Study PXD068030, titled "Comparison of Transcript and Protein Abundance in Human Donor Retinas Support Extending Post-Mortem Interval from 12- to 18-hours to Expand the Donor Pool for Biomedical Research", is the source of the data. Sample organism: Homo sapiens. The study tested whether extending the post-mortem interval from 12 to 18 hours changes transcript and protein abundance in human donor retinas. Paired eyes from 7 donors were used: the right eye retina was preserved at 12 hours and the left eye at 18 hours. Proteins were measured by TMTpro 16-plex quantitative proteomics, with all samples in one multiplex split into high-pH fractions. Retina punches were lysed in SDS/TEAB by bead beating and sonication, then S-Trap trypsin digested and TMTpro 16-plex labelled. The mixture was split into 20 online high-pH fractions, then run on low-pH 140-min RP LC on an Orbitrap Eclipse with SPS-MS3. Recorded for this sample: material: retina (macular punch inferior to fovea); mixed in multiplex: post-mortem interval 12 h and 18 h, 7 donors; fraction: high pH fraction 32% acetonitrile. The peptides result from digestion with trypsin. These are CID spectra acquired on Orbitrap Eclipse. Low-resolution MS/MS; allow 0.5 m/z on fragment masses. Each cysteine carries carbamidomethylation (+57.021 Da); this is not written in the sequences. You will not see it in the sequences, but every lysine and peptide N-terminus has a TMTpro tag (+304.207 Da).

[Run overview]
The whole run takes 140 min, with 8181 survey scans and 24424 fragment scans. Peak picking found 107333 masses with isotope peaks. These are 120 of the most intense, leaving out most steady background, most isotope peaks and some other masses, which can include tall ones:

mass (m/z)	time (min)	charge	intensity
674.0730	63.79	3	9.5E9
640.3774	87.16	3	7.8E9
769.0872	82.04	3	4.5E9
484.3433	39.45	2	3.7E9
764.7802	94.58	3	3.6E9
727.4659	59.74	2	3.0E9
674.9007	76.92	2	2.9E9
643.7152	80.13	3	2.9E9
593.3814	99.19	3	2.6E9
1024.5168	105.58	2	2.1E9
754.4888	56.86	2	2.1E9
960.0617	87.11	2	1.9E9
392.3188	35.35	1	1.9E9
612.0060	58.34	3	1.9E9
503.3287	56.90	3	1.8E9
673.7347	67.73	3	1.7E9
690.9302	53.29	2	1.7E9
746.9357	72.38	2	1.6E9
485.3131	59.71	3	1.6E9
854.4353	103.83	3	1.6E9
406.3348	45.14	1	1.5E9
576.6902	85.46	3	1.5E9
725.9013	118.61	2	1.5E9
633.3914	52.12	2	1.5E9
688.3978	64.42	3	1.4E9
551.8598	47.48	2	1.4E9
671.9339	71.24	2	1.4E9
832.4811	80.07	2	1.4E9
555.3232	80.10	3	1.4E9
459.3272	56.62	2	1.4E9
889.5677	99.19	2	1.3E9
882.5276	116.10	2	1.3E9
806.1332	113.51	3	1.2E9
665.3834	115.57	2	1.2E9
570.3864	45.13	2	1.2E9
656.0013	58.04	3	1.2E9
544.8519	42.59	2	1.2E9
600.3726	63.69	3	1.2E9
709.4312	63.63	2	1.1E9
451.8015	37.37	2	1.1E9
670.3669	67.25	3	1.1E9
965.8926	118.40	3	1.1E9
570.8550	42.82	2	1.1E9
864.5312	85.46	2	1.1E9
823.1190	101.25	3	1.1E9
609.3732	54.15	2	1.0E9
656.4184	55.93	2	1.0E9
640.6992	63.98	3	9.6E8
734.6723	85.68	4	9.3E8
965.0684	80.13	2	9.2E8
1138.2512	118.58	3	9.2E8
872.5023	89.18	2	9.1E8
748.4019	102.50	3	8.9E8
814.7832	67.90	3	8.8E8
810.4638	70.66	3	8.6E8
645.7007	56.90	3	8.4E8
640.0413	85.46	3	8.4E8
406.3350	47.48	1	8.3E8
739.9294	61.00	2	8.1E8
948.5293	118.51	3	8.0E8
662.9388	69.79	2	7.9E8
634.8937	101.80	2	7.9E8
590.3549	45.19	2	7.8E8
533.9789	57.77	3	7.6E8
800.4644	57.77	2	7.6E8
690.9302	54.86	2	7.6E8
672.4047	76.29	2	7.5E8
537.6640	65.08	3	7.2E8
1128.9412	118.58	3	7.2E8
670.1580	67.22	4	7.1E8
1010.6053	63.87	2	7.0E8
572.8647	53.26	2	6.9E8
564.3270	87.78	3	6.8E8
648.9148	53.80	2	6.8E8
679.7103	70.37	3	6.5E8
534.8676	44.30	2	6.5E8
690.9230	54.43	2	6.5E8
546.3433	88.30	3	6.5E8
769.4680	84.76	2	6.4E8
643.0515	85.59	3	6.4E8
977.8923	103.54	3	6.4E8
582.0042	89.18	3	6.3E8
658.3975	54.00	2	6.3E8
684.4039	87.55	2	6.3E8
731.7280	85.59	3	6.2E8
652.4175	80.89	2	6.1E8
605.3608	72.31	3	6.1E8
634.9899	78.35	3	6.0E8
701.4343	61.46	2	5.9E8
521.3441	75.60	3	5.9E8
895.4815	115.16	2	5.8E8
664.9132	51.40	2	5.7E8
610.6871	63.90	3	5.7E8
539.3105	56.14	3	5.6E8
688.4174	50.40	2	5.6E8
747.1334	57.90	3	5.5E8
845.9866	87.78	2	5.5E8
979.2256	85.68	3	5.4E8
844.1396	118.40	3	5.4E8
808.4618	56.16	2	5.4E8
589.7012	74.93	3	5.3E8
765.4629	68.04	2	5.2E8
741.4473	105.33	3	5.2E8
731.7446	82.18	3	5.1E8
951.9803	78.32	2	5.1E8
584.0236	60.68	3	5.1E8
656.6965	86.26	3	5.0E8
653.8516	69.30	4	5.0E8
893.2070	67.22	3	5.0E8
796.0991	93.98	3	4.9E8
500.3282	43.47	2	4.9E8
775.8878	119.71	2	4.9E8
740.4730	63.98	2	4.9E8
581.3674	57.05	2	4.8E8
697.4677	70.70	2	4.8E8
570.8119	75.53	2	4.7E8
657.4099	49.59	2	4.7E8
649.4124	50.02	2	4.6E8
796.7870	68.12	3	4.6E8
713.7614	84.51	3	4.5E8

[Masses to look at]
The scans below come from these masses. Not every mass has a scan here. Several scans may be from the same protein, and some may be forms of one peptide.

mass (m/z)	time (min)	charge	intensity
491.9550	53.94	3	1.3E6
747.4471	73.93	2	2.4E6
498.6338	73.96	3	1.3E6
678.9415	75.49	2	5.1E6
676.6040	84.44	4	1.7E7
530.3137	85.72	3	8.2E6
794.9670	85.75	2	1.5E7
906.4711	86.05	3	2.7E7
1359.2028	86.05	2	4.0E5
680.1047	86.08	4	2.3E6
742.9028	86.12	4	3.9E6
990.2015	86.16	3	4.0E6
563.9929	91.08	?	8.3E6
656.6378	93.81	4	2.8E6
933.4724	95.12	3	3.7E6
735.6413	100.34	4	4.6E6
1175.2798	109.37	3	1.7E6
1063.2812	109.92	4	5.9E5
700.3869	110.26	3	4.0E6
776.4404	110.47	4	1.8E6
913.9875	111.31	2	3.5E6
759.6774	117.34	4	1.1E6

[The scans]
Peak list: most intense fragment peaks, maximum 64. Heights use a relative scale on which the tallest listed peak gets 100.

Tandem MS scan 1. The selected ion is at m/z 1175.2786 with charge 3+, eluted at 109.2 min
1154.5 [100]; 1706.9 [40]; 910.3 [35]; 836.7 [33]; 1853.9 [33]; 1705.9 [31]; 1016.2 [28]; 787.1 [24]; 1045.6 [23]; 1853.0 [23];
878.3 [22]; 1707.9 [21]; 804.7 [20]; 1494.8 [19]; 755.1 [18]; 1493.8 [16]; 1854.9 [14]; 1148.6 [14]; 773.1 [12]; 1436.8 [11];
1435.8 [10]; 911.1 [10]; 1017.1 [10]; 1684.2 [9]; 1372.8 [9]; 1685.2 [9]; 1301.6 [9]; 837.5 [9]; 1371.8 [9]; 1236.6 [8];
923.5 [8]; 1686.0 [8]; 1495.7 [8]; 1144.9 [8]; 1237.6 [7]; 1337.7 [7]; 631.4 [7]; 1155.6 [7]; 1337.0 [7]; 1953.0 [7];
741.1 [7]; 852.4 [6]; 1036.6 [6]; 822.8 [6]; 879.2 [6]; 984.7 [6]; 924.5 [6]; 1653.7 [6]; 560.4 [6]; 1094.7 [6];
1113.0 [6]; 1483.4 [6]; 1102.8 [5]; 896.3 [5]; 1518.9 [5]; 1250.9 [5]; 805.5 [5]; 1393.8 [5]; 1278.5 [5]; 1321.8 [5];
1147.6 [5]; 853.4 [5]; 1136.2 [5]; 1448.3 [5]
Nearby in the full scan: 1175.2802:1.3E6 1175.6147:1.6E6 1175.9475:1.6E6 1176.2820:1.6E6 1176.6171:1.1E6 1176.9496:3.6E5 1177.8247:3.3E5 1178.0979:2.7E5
Assigned peaks:
- y(6), 852.4
- y(7) +A, 923.5
- y(8) +L, 1036.6
- y(10) +SL, 1236.6
- y(13) +TGV, 1493.8
- y(15) +PD, 1705.9
- y(16) +F, 1853.0
- y(19)^2 +DHV, 1102.8
- y(20)^3 +L, 773.1
- b(3) +AAL, 560.4
- b(4) +A, 631.4
- b(9), 1094.7
- b(12) +ILD, 1435.8
- b(13)^2 +H, 787.1
- b(14)^2 +V, 836.7
- b(15)^2 +F, 910.3
- b(17)^2 +PD, 1016.2
- b(20)^2 +TGV, 1144.9
- b(23)^2 +SLL, 1301.6
- b(24)^2 +A, 1337.0
- y(10) iso1, 1237.6
- b(12) iso1, 1436.8
- y(15) iso1, 1706.9
Call: AALAGGTTM(ox)ILDHVFPDTGVSLLAAYEQWR - 99%

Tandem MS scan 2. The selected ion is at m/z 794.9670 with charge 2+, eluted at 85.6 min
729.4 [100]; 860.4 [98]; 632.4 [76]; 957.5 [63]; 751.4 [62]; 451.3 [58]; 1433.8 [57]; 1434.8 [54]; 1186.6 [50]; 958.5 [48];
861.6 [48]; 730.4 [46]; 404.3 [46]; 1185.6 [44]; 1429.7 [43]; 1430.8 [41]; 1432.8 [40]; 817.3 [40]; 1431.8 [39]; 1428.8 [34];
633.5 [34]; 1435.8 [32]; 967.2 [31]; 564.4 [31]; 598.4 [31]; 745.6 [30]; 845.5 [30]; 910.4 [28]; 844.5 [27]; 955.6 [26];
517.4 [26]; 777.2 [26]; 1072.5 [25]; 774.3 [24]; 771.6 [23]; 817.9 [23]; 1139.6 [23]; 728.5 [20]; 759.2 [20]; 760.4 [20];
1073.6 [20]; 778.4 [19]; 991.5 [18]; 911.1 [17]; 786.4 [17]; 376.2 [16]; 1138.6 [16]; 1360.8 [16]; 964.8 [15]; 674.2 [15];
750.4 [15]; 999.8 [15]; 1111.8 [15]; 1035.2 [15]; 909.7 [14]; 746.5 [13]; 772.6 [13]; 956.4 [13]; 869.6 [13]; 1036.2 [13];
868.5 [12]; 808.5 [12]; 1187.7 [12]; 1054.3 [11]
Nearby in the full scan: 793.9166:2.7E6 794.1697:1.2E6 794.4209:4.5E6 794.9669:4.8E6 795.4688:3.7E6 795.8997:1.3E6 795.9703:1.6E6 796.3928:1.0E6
Assigned peaks:
- y(1) +K, 451.3
- y(2) +F, 598.4
- y(3) +M, 729.4
- y(4) +D, 844.5
- y(5) +L, 957.5
- y(6) +D, 1072.5
- y(7) +I, 1185.6
- b(1) +V, 404.3
- b(2) +I, 517.4
- b(3) +D, 632.4
- b(4) +L, 745.6
- b(5) +D, 860.4
- b(6) +M, 991.5
- b(7) +F, 1138.6
- a(1), 376.2
- b(3) iso1, 633.5
- y(3) iso1, 730.4
- b(4) iso1, 746.5
- b(5) iso1, 861.6
- y(5) iso1, 958.5
- y(6) iso1, 1073.6
Call: VIDLDMFK - 99%

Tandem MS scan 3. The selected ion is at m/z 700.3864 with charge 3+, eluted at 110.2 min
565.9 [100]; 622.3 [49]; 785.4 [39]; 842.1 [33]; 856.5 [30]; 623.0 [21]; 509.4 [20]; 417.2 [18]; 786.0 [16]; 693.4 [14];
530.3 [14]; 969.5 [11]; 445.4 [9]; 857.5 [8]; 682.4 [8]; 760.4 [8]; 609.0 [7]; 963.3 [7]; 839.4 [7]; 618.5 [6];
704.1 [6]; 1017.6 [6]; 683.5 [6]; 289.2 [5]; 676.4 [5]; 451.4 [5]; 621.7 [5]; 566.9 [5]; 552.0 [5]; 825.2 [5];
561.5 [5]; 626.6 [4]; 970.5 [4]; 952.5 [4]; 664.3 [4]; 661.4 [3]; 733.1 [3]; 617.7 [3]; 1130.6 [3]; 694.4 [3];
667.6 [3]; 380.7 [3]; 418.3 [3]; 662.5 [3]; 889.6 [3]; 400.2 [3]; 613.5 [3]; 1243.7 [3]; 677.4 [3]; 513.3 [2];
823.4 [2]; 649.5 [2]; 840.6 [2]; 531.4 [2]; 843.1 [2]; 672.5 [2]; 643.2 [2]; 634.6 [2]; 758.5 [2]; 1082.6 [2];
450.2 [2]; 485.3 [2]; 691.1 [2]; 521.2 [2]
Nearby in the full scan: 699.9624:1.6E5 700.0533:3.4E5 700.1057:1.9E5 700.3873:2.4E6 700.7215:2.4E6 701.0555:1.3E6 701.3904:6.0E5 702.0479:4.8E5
Assigned peaks:
- y(2) +NR, 289.2
- y(3) +Q, 417.2
- y(4) +L, 530.3
- y(5) +Y, 693.4
- y(6) +Y, 856.5
- y(7) +L, 969.5
- y(8) +L, 1082.6
- b(4), 760.4
- b(5) +E, 889.6
- b(5)^2, 445.4
- b(6) +Q, 1017.6
- b(6)^2, 509.4
- b(7) +L, 1130.6
- b(7)^2, 565.9
- b(8) +L, 1243.7
- b(8)^2, 622.3
- b(10)^2 +YY, 785.4
- b(11)^2 +L, 842.1
- y(3)-NH3, 400.2
- y(4)-NH3, 513.3
- y(5)-NH3, 676.4
- y(6)-NH3, 839.4
- y(7)-NH3, 952.5
- y(4) iso1, 531.4
- y(5)-NH3 iso1, 677.4
- y(5) iso1, 694.4
- y(6)-NH3 iso1, 840.6
- y(6) iso1, 857.5
- y(7) iso1, 970.5
Call: LNEVEQLLYYLQNR - 99%

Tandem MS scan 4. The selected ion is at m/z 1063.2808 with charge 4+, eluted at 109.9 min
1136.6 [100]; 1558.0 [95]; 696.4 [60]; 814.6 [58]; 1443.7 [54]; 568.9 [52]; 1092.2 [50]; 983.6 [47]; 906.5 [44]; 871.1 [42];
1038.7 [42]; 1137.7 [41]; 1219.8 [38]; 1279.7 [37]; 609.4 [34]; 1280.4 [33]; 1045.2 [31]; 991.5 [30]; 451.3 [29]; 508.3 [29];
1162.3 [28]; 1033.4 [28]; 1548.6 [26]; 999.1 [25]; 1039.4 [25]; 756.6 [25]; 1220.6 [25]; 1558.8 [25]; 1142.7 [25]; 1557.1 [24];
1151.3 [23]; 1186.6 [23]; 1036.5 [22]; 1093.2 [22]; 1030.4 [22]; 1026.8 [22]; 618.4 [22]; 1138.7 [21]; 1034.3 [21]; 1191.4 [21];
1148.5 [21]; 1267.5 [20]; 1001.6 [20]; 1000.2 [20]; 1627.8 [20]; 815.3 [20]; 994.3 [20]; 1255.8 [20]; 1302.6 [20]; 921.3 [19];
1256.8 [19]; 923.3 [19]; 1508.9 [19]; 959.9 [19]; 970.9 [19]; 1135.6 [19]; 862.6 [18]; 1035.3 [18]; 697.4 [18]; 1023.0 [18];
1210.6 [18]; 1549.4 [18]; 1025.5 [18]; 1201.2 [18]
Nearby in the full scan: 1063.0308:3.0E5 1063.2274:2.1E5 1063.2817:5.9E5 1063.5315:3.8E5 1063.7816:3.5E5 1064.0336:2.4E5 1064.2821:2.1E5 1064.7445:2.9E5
Assigned peaks:
- y(1) +K, 451.3
- y(2) +G, 508.3
- y(3) +T, 609.4
- y(4) +S, 696.4
- y(8), 1136.6
- y(8)^2, 568.9
- y(9)^2 +V, 618.4
- y(16)^2, 983.6
- y(19)^2 +QWT, 1191.4
- y(20)^2 +G, 1219.8
- b(12), 1627.8
- b(12)^2, 814.6
- b(13)^2 +L, 871.1
- b(17)^2, 1092.2
- b(18)^2 +T, 1142.7
- b(26)^2, 1557.1
- y(20)-H2O^2, 1210.6
- b(19)-H2O^2, 1162.3
- y(6)-H2O or b(14)^2, 906.5
- y(4) iso1, 697.4
- y(8) iso1, 1137.7
Call: SMSMNDLVQSMVLAGQWTGSTENLEVPDDISTGK via the M+1 peak - 85%

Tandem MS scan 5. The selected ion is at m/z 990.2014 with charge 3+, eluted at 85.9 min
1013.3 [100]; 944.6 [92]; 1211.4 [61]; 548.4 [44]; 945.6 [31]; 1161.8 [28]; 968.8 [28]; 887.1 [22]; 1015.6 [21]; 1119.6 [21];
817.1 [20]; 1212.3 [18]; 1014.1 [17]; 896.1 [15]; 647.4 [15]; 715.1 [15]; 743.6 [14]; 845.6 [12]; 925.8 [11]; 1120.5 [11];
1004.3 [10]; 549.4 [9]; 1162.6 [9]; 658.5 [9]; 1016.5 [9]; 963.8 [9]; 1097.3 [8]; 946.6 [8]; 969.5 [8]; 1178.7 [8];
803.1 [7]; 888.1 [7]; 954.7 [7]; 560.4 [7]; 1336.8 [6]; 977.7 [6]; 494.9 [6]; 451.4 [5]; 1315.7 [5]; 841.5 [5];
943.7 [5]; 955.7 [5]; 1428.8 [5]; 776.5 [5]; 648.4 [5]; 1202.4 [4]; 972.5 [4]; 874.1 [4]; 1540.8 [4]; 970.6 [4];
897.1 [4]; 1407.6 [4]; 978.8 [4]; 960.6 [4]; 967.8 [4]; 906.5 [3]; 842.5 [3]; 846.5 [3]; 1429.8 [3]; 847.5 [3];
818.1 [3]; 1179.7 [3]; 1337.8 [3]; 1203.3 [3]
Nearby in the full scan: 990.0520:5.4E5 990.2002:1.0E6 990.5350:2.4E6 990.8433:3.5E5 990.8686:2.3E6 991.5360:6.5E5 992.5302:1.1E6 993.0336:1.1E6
Assigned peaks:
- y(1) +K, 451.4
- y(2) +P, 548.4
- y(3) +V, 647.4
- y(4) +E, 776.5
- y(6) +PA, 944.6
- y(7) +A, 1015.6
- y(8) +Y, 1178.7
- y(10) +GT, 1336.8
- y(12) +GF, 1540.8
- y(15)^2 +PVL, 925.8
- b(5), 841.5
- b(6)^2 +F, 494.9
- b(7) +M, 1119.6
- b(7)^2, 560.4
- b(9) +PV, 1315.7
- b(9)^2, 658.5
- b(10) +L, 1428.8
- b(10)^2, 715.1
- b(11)^2 +G, 743.6
- b(12)^2 +F, 817.1
- b(13)^2 +G, 845.6
- b(14)^2 +T, 896.1
- b(15)^2 +Y, 977.7
- b(16)^2 +A, 1013.3
- b(18)^2 +PA, 1097.3
- b(20)^2 +EV, 1211.4
- b(14)-H2O^2, 887.1
- b(15)-H2O^2, 968.8
- b(16)-H2O^2, 1004.3
- y(19)^2 or b(19)^2, 1161.8
- y(2) iso1, 549.4
- y(3) iso1, 648.4
- b(5) iso1, 842.5
- y(6) iso1, 945.6
- y(7) iso1, 1016.5
- b(7) iso1, 1120.5
- y(8) iso1, 1179.7
- y(10) iso1, 1337.8
- b(10) iso1, 1429.8
Call: LNDGHFMPVLGFGTYAPAEVPK - 99%

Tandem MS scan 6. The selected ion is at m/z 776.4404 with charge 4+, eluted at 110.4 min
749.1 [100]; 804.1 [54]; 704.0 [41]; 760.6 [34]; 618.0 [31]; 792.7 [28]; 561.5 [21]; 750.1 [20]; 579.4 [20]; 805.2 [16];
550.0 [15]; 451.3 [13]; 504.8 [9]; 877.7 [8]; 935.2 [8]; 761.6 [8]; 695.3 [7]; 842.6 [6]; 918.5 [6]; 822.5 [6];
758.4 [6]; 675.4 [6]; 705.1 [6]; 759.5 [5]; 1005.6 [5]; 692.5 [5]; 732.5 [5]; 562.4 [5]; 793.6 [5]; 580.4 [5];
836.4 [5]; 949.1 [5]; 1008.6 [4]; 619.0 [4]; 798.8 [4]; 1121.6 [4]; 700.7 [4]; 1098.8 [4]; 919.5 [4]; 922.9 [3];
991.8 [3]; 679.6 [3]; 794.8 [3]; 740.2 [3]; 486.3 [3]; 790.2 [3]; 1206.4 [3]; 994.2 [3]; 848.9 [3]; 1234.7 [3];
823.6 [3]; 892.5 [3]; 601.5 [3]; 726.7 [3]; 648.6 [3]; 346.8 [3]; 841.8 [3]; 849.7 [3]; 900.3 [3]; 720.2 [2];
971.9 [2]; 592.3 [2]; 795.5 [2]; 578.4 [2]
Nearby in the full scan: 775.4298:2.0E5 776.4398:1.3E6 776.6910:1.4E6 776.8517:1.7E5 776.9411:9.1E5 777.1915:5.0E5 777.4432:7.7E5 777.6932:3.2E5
Assigned peaks:
- y(1) +K, 451.3
- y(2) +Q, 579.4
- y(3) +I, 692.5
- y(7), 1098.8
- y(7)^2, 550.0
- y(10)^2 +PWD, 749.1
- y(11)^2 +S, 792.7
- y(13)^2 +GL, 877.7
- y(14)^2 +D, 935.2
- y(15)^2 +I, 991.8
- b(5), 822.5
- b(6) +W, 1008.6
- b(6)^2, 504.8
- b(7) +L, 1121.6
- b(8) +I, 1234.7
- b(8)^2, 618.0
- b(10)^2 +DG, 704.0
- b(11)^2 +L, 760.6
- b(12)^2 +S, 804.1
- y(2)-H2O or b(7)^2, 561.5
- y(2) iso1, 580.4
- b(5) iso1, 823.6
Call: TTSEVWLIDGLSPWDPPVLIQK - 99%

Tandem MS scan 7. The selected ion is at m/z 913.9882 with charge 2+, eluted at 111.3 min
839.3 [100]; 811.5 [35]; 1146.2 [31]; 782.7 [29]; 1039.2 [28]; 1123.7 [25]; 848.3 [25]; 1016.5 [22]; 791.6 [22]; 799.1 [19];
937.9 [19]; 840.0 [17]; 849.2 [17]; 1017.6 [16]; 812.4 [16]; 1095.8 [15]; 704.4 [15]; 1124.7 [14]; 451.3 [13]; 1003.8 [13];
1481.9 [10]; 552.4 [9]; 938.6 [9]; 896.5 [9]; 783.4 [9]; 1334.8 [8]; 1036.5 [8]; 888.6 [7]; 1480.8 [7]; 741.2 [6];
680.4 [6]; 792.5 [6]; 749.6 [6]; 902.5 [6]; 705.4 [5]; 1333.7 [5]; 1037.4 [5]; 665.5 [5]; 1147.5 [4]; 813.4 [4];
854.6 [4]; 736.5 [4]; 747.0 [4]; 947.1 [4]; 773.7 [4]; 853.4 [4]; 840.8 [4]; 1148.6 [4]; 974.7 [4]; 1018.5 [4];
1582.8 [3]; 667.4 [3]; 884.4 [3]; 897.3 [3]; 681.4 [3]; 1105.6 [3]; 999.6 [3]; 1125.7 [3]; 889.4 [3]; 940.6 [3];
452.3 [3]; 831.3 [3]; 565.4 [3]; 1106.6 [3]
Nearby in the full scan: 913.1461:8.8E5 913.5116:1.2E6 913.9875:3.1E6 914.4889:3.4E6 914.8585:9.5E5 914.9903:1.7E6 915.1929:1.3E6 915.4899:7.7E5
Assigned peaks:
- y(6), 704.4
- y(7) +S, 791.6
- y(9) +PQ, 1016.5
- y(10) +M, 1147.5
- b(2) +FL, 565.4
- b(3) +D, 680.4
- b(4) +M, 811.5
- b(6) +PQ, 1036.5
- b(7) +S, 1123.7
- b(9) +PL, 1333.7
- b(10) +F, 1480.8
- y(8)-NH3, 902.5
- y(9)-NH3, 999.6
- b(7)-H2O, 1105.6
- a(4), 783.4
- b(3) iso1, 681.4
- y(6) iso1, 705.4
- y(7) iso1, 792.5
- b(4) iso1, 812.4
- y(9) iso1, 1017.6
- b(6) iso1, 1037.4
- b(7) iso1, 1124.7
- y(10) iso1, 1148.6
Call: FLDMPQSPLFTLN - 99%

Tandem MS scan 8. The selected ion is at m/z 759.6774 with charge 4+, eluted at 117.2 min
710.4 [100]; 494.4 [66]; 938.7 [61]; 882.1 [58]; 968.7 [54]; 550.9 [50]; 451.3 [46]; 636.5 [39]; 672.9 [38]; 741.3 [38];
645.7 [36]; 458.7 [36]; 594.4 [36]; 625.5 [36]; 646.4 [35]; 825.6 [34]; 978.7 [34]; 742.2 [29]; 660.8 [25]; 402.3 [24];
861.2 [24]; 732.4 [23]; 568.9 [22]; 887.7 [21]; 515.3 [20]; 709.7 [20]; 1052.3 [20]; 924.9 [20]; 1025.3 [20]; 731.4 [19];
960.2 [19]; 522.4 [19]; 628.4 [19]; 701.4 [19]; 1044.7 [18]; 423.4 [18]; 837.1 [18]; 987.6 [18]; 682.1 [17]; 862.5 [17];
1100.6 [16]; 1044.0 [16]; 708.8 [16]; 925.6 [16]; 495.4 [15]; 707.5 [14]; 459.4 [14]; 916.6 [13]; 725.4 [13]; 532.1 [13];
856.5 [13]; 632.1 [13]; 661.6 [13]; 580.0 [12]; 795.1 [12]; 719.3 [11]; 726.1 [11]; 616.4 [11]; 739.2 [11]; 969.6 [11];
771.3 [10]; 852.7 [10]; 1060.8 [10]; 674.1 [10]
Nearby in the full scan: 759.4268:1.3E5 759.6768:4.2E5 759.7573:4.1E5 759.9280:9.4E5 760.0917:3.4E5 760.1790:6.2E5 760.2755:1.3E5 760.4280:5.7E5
Assigned peaks:
- y(1) +K, 451.3
- y(2) +A, 522.4
- y(3) +N, 636.5
- y(4) +A, 707.5
- y(10)^2, 632.1
- y(12)^2 +LT, 739.2
- y(14)^2 +DE, 861.2
- y(16)^2 +SQ, 968.7
- y(17)^2 +L, 1025.3
- y(18)^2 +A, 1060.8
- b(4), 732.4
- b(6) +LA, 916.6
- b(8) +AL, 1100.6
- b(13)^2, 837.1
- b(14)^2 +T, 887.7
- b(17)^2 +SIL, 1044.0
- b(2)-NH3, 515.3
- b(16)-H2O^2, 978.7
- b(7) or b(16)^2, 987.6
Call: NIAELAALSQDELTSILGNAANAK - 99%

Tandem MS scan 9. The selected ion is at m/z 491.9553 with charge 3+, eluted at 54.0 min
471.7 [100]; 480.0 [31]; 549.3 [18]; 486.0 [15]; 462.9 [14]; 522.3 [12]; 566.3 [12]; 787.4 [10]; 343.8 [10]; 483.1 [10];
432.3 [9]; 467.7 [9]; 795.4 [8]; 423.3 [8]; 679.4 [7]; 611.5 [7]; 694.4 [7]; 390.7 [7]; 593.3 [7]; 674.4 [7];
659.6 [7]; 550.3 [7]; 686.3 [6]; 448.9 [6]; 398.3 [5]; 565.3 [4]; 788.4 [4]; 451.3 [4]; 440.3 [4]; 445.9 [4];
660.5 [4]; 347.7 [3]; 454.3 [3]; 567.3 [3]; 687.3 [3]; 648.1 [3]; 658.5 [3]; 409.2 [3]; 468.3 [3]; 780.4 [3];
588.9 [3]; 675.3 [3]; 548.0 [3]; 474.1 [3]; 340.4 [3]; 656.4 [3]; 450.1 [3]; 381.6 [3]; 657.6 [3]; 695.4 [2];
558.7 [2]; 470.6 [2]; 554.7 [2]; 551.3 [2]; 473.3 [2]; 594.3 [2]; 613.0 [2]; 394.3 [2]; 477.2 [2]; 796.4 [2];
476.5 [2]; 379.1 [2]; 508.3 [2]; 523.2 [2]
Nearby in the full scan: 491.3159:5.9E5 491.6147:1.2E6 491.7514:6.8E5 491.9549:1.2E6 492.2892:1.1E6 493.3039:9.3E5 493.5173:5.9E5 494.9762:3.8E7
Assigned peaks:
- y(3) +RPH, 409.2
- y(4) +I, 522.3
- y(5) +A, 593.3
- y(6) +T, 694.4
- y(7) +T, 795.4
- b(2) +NF, 566.3
- b(3) +L, 679.4
- b(4) +T, 780.4
- b(2)-NH3, 549.3
- b(5)-H2O^2, 432.3
- b(6)-H2O^2, 467.7
- p-H2O^3, 486.0
- y(4) iso1, 523.2
- b(2)-NH3 iso1, 550.3
- b(2) iso1, 567.3
- y(5) iso1, 594.3
- y(6) iso1, 695.4
- y(7) iso1, 796.4
Call: NFLTTAIRPH - 99%

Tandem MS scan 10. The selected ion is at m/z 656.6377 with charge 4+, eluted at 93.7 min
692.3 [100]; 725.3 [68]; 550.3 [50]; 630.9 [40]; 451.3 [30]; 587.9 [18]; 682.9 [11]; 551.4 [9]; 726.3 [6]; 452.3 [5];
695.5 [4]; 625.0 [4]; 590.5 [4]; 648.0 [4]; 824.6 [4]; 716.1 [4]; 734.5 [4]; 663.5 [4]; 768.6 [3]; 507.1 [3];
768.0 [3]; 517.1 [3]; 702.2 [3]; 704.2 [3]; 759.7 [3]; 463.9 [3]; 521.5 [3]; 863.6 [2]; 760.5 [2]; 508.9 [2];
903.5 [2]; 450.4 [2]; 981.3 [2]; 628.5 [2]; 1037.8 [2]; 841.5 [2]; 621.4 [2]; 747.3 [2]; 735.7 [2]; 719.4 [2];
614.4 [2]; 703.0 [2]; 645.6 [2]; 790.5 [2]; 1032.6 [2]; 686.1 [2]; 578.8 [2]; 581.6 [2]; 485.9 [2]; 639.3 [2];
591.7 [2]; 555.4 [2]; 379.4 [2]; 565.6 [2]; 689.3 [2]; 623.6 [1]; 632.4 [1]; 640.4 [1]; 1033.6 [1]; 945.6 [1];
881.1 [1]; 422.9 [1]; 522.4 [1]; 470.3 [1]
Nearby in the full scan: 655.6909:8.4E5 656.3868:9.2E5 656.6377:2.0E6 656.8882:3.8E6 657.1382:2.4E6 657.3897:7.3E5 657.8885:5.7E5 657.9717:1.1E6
Assigned peaks:
- y(1) +K, 451.3
- y(2) +V, 550.3
- y(3) +L, 663.5
- y(4) +A, 734.5
- y(5) +E, 863.6
- b(2) +WH, 628.5
- b(8)^2, 824.6
- b(9)^3 +L, 587.9
- b(10)^3 +E, 630.9
- b(12)^3 +AL, 692.3
- b(13)^3 +V, 725.3
- y(1) iso1, 452.3
- y(2) iso1, 551.4
Call: WHESIKEELEALVK - 99%

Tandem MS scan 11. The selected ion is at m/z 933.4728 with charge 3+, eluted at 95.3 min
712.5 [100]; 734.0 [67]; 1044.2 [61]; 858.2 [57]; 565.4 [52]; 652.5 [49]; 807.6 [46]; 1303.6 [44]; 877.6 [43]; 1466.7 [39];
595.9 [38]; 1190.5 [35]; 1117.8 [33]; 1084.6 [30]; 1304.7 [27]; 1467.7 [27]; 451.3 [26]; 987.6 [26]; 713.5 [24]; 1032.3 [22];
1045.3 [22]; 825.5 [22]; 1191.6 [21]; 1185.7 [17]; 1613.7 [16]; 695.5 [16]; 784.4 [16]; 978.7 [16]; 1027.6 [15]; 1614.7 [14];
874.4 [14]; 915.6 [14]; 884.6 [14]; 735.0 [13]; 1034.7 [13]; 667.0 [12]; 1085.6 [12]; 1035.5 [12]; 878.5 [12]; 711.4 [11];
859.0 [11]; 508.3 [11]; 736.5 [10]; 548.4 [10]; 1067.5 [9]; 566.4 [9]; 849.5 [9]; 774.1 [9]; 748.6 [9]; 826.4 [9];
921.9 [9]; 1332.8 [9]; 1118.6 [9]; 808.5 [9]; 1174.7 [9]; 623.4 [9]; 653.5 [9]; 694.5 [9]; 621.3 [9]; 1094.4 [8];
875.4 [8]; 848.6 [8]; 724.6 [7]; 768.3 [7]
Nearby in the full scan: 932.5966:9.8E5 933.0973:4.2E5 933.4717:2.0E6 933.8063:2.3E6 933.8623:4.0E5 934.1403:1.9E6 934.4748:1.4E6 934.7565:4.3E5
Assigned peaks:
- y(1) +K, 451.3
- y(2) +N, 565.4
- y(3) +F, 712.5
- y(4) +I, 825.5
- y(6) +SD, 1027.6
- y(7) +G, 1084.6
- y(8) +T, 1185.7
- y(9) +F, 1332.8
- y(9)^2, 667.0
- y(10)^2 +Y, 748.6
- b(3) +DQY, 711.4
- b(4) +Y, 874.4
- b(7) +CGV, 1190.5
- b(7)^2, 595.9
- b(8) +L, 1303.6
- b(8)^2, 652.5
- b(9) +Y, 1466.7
- b(9)^2, 734.0
- b(10) +F, 1613.7
- b(10)^2, 807.6
- b(11)^2 +T, 858.2
- b(14)^2 +GSD, 987.6
- b(15)^2 +I, 1044.2
- b(16)^2 +F, 1117.8
- b(17)^2 +N, 1174.7
- y(3)-H2O, 694.5
- y(7)-NH3, 1067.5
- b(12)-H2O^2, 877.6
- b(2) or y(2)-NH3, 548.4
- y(2) iso1, 566.4
- y(3) iso1, 713.5
- y(4) iso1, 826.4
- b(4) iso1, 875.4
- y(7) iso1, 1085.6
- b(7) iso1, 1191.6
- b(8) iso1, 1304.7
- b(9) iso1, 1467.7
- b(10) iso1, 1614.7
Call: DQYYCGVLYFTGSDIFNK - 99%

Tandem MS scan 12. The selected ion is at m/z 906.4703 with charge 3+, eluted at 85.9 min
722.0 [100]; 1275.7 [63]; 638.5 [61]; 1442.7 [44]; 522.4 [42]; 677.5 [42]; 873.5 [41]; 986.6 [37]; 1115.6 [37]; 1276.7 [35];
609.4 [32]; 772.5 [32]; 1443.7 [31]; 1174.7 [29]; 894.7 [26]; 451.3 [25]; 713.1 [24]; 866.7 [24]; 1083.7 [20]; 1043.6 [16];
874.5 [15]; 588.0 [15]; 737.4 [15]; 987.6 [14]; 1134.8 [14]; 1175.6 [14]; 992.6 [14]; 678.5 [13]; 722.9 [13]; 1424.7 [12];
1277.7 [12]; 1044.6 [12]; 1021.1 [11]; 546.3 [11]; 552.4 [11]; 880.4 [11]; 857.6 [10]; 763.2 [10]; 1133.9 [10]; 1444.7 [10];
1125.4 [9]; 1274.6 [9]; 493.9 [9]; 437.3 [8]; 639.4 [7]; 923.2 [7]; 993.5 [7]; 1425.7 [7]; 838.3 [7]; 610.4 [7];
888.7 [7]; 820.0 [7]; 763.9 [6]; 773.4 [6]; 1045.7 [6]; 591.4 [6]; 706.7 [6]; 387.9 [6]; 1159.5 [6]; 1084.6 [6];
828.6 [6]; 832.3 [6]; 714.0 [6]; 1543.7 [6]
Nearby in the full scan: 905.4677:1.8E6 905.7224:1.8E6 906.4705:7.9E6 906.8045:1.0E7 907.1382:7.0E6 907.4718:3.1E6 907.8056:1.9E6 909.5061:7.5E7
Assigned peaks:
- y(1) +K, 451.3
- y(2) +T, 552.4
- y(3) +G, 609.4
- y(4) +Q, 737.4
- y(6) +FC, 1044.6
- y(7) +D, 1159.5
- y(8) +D, 1274.6
- y(10) +PA, 1442.7
- y(10)^2, 722.0
- y(11) +T, 1543.7
- y(11)^2, 772.5
- y(13)^2 +GM, 866.7
- y(14)^2 +L, 923.2
- y(16)^2 +PV, 1021.1
- b(2) +LQ, 546.3
- b(3) +M, 677.5
- b(4)^2 +P, 387.9
- b(5) +V, 873.5
- b(5)^2, 437.3
- b(6) +L, 986.6
- b(6)^2, 493.9
- b(7) +G, 1043.6
- b(7)^2, 522.4
- b(8) +M, 1174.7
- b(8)^2, 588.0
- b(9) +T, 1275.7
- b(9)^2, 638.5
- b(17)^2, 1083.7
- b(18)^2 +T, 1133.9
- y(3)-H2O, 591.4
- y(5)-NH3, 880.4
- y(10)-H2O, 1424.7
- y(13)-H2O^2, 857.6
- b(13)-H2O^2, 828.6
- y(3) iso1, 610.4
- b(3) iso1, 678.5
- b(5) iso1, 874.5
- b(6) iso1, 987.6
- y(6) iso1, 1045.7
- b(8) iso1, 1175.6
- b(9) iso1, 1276.7
- y(10) iso1, 1443.7
Call: LQMPVLGMTPADDFCQGTK - 99%

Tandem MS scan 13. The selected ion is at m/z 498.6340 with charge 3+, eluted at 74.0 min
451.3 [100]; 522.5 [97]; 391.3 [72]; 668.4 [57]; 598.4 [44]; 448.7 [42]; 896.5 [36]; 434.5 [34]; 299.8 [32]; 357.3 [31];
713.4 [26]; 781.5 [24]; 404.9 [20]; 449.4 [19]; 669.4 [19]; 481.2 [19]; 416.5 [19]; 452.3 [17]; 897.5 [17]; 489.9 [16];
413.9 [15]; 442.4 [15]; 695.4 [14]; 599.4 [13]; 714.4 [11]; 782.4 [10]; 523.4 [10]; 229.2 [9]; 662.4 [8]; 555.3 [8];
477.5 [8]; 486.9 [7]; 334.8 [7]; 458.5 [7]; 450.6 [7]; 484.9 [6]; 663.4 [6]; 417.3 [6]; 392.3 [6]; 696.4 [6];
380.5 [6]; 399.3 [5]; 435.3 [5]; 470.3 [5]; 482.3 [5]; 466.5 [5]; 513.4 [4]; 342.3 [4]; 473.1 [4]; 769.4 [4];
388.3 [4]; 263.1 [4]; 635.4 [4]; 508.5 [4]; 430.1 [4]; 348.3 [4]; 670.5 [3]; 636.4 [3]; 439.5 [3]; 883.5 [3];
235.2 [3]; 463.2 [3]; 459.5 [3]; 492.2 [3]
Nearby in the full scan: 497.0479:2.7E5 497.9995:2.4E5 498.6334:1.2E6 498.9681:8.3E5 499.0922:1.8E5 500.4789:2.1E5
Assigned peaks:
- y(1) +K, 451.3
- y(2) +F, 598.4
- y(2)^2, 299.8
- y(3) +D, 713.4
- y(3)^2, 357.3
- y(4)^2 +L, 413.9
- y(5)^2 +L, 470.3
- b(2) +SY, 555.3
- b(3) +L, 668.4
- b(4) +L, 781.5
- b(4)^2, 391.3
- b(5) +D, 896.5
- b(5)^2, 448.7
- b(6)^2 +F, 522.5
- y(3)-H2O, 695.4
- y(4)-H2O^2, 404.9
- y(1) iso1, 452.3
- y(2) iso1, 599.4
- b(3) iso1, 669.4
- y(3) iso1, 714.4
- b(4) iso1, 782.4
- b(5) iso1, 897.5
Call: SYLLDFK - 99%

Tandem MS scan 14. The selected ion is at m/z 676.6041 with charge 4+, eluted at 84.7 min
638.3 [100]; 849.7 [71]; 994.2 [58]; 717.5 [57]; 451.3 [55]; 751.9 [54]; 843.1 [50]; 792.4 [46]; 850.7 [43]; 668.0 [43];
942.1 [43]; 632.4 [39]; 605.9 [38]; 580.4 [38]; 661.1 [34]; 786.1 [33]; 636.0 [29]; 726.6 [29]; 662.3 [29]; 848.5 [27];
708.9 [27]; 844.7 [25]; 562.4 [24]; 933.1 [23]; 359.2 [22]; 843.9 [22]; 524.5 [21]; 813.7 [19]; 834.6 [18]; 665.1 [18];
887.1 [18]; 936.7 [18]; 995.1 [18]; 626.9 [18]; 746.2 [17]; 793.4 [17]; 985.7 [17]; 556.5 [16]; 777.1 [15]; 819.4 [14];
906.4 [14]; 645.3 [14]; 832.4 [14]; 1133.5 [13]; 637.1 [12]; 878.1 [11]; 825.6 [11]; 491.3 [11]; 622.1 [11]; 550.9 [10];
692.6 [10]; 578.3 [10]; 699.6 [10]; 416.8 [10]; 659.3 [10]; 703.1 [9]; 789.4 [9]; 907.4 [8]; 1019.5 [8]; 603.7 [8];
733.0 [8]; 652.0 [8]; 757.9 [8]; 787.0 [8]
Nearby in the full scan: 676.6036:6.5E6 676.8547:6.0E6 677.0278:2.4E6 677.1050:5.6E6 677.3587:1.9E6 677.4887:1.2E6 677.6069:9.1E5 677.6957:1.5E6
Assigned peaks:
- y(1) +K, 451.3
- y(2) +E, 580.4
- y(3)^2 +H, 359.2
- y(4) +D, 832.4
- y(4)^2, 416.8
- y(8)^2, 661.1
- y(10)^2 +HL, 786.1
- y(10)^3, 524.5
- y(11)^2 +N, 843.1
- y(13)^3 +NL, 638.3
- b(1) +W, 491.3
- b(3) +WD, 792.4
- b(4) +N, 906.4
- b(5) +L, 1019.5
- b(6) +N, 1133.5
- b(7)^2 +H, 636.0
- b(8)^2 +L, 692.6
- b(10)^2 +NQ, 813.7
- b(11)^2 +F, 887.1
- b(12)^2 +V, 936.7
- b(13)^2 +D, 994.2
- b(15)^3 +HE, 751.9
- b(2)-H2O, 659.3
- b(11)-H2O^2, 878.1
- y(11)^3 or y(2)-H2O, 562.4
- y(3) or y(9)^2, 717.5
- b(3) iso1, 793.4
- b(4) iso1, 907.4
Call: WWDNLNHLNQFVDHEK - 99%

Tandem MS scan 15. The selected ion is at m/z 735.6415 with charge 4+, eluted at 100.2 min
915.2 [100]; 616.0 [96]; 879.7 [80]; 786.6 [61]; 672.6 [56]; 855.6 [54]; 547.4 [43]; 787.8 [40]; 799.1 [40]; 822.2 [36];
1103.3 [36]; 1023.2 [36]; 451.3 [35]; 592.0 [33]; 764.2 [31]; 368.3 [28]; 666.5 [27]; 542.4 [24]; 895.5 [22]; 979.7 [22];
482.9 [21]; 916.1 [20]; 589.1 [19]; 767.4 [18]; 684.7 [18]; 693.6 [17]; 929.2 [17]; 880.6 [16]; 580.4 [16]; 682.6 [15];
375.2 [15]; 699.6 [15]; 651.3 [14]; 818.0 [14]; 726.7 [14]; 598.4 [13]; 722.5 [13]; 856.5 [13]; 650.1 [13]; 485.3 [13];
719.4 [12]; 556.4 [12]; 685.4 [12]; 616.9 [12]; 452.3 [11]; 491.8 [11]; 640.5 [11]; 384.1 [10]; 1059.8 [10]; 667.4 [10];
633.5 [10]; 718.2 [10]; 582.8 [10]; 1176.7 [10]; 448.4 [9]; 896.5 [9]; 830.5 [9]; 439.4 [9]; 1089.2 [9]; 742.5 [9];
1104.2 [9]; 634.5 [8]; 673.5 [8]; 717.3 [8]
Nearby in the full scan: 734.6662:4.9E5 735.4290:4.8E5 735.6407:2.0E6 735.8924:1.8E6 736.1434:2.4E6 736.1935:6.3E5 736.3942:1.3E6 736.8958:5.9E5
Assigned peaks:
- y(1) +K, 451.3
- y(2) +F, 598.4
- y(3)^2 +H, 368.3
- y(5)^2 +FS, 485.3
- y(7)^2 +FN, 616.0
- y(8)^2 +L, 672.6
- y(10)^2 +DI, 786.6
- y(11)^2 +A, 822.2
- y(12)^2 +D, 879.7
- y(13)^2 +A, 915.2
- y(14)^2 +E, 979.7
- y(15)^2 +S, 1023.2
- b(3) +FTL, 666.5
- b(4) +T, 767.4
- b(5) +Q, 895.5
- b(8)^2 +SEA, 592.0
- b(11)^2 +DAD, 742.5
- b(12)^2 +I, 799.1
- b(13)^2 +L, 855.6
- b(14)^2 +F, 929.2
- b(16)^2 +NF, 1059.8
- b(17)^2 +S, 1103.3
- y(6)^2 or y(11)-H2O^3, 542.4
- b(3) iso1, 667.4
- b(5) iso1, 896.5
Call: FTLTQSEADADILFNFSHFK - 99%

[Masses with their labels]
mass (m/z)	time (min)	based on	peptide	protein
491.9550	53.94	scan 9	NFLTTAIRPH	NSDHL
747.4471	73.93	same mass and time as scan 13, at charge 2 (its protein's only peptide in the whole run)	SYLLDFK	PRKAA2 (rests on one peptide)
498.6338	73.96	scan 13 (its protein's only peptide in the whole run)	SYLLDFK	PRKAA2 (rests on one peptide)
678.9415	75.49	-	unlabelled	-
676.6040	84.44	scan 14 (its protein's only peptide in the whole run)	WWDNLNHLNQFVDHEK	IDI1 (rests on one peptide)
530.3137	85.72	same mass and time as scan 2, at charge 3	VIDLDMFK	PREPL
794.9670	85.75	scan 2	VIDLDMFK	PREPL
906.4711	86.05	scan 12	LQMPVLGMTPADDFCQGTK	DPYSL4
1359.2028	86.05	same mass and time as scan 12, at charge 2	LQMPVLGMTPADDFCQGTK	DPYSL4
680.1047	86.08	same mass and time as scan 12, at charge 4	LQMPVLGMTPADDFCQGTK	DPYSL4
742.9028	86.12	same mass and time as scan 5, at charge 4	LNDGHFMPVLGFGTYAPAEVPK	AKR1C1 (or a close relative)
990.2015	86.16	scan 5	LNDGHFMPVLGFGTYAPAEVPK	AKR1C1 (or a close relative)
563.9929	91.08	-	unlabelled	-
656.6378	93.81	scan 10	WHESIKEELEALVK	DPYSL4
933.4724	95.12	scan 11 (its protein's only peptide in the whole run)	DQYYCGVLYFTGSDIFNK	POLB (rests on one peptide)
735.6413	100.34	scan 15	FTLTQSEADADILFNFSHFK	TTLL12
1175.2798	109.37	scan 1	AALAGGTTM(ox)ILDHVFPDTGVSLLAAYEQWR	DPYSL4
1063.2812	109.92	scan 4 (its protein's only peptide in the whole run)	SMSMNDLVQSMVLAGQWTGSTENLEVPDDISTGK via the M+1 peak	CCDC88A (rests on one peptide)
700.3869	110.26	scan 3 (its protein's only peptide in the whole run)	LNEVEQLLYYLQNR	KIFAP3 (rests on one peptide)
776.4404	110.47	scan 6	TTSEVWLIDGLSPWDPPVLIQK	PREPL
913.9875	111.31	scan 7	FLDMPQSPLFTLN	UGGT1
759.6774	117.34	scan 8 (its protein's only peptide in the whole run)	NIAELAALSQDELTSILGNAANAK	ERCC4 (rests on one peptide)

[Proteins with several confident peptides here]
- Scans 1, 10 and 12: 3 peptides of Dihydropyrimidinase-related protein 4 (DPYSL4, O14531). These scans cover residues 76-124 and 144-157 of its 572 residues.
- Scans 2 and 6: 2 peptides of Prolyl endopeptidase-like (PREPL, Q4J6C6). These scans cover residues 273-294 and 349-356 of its 727 residues.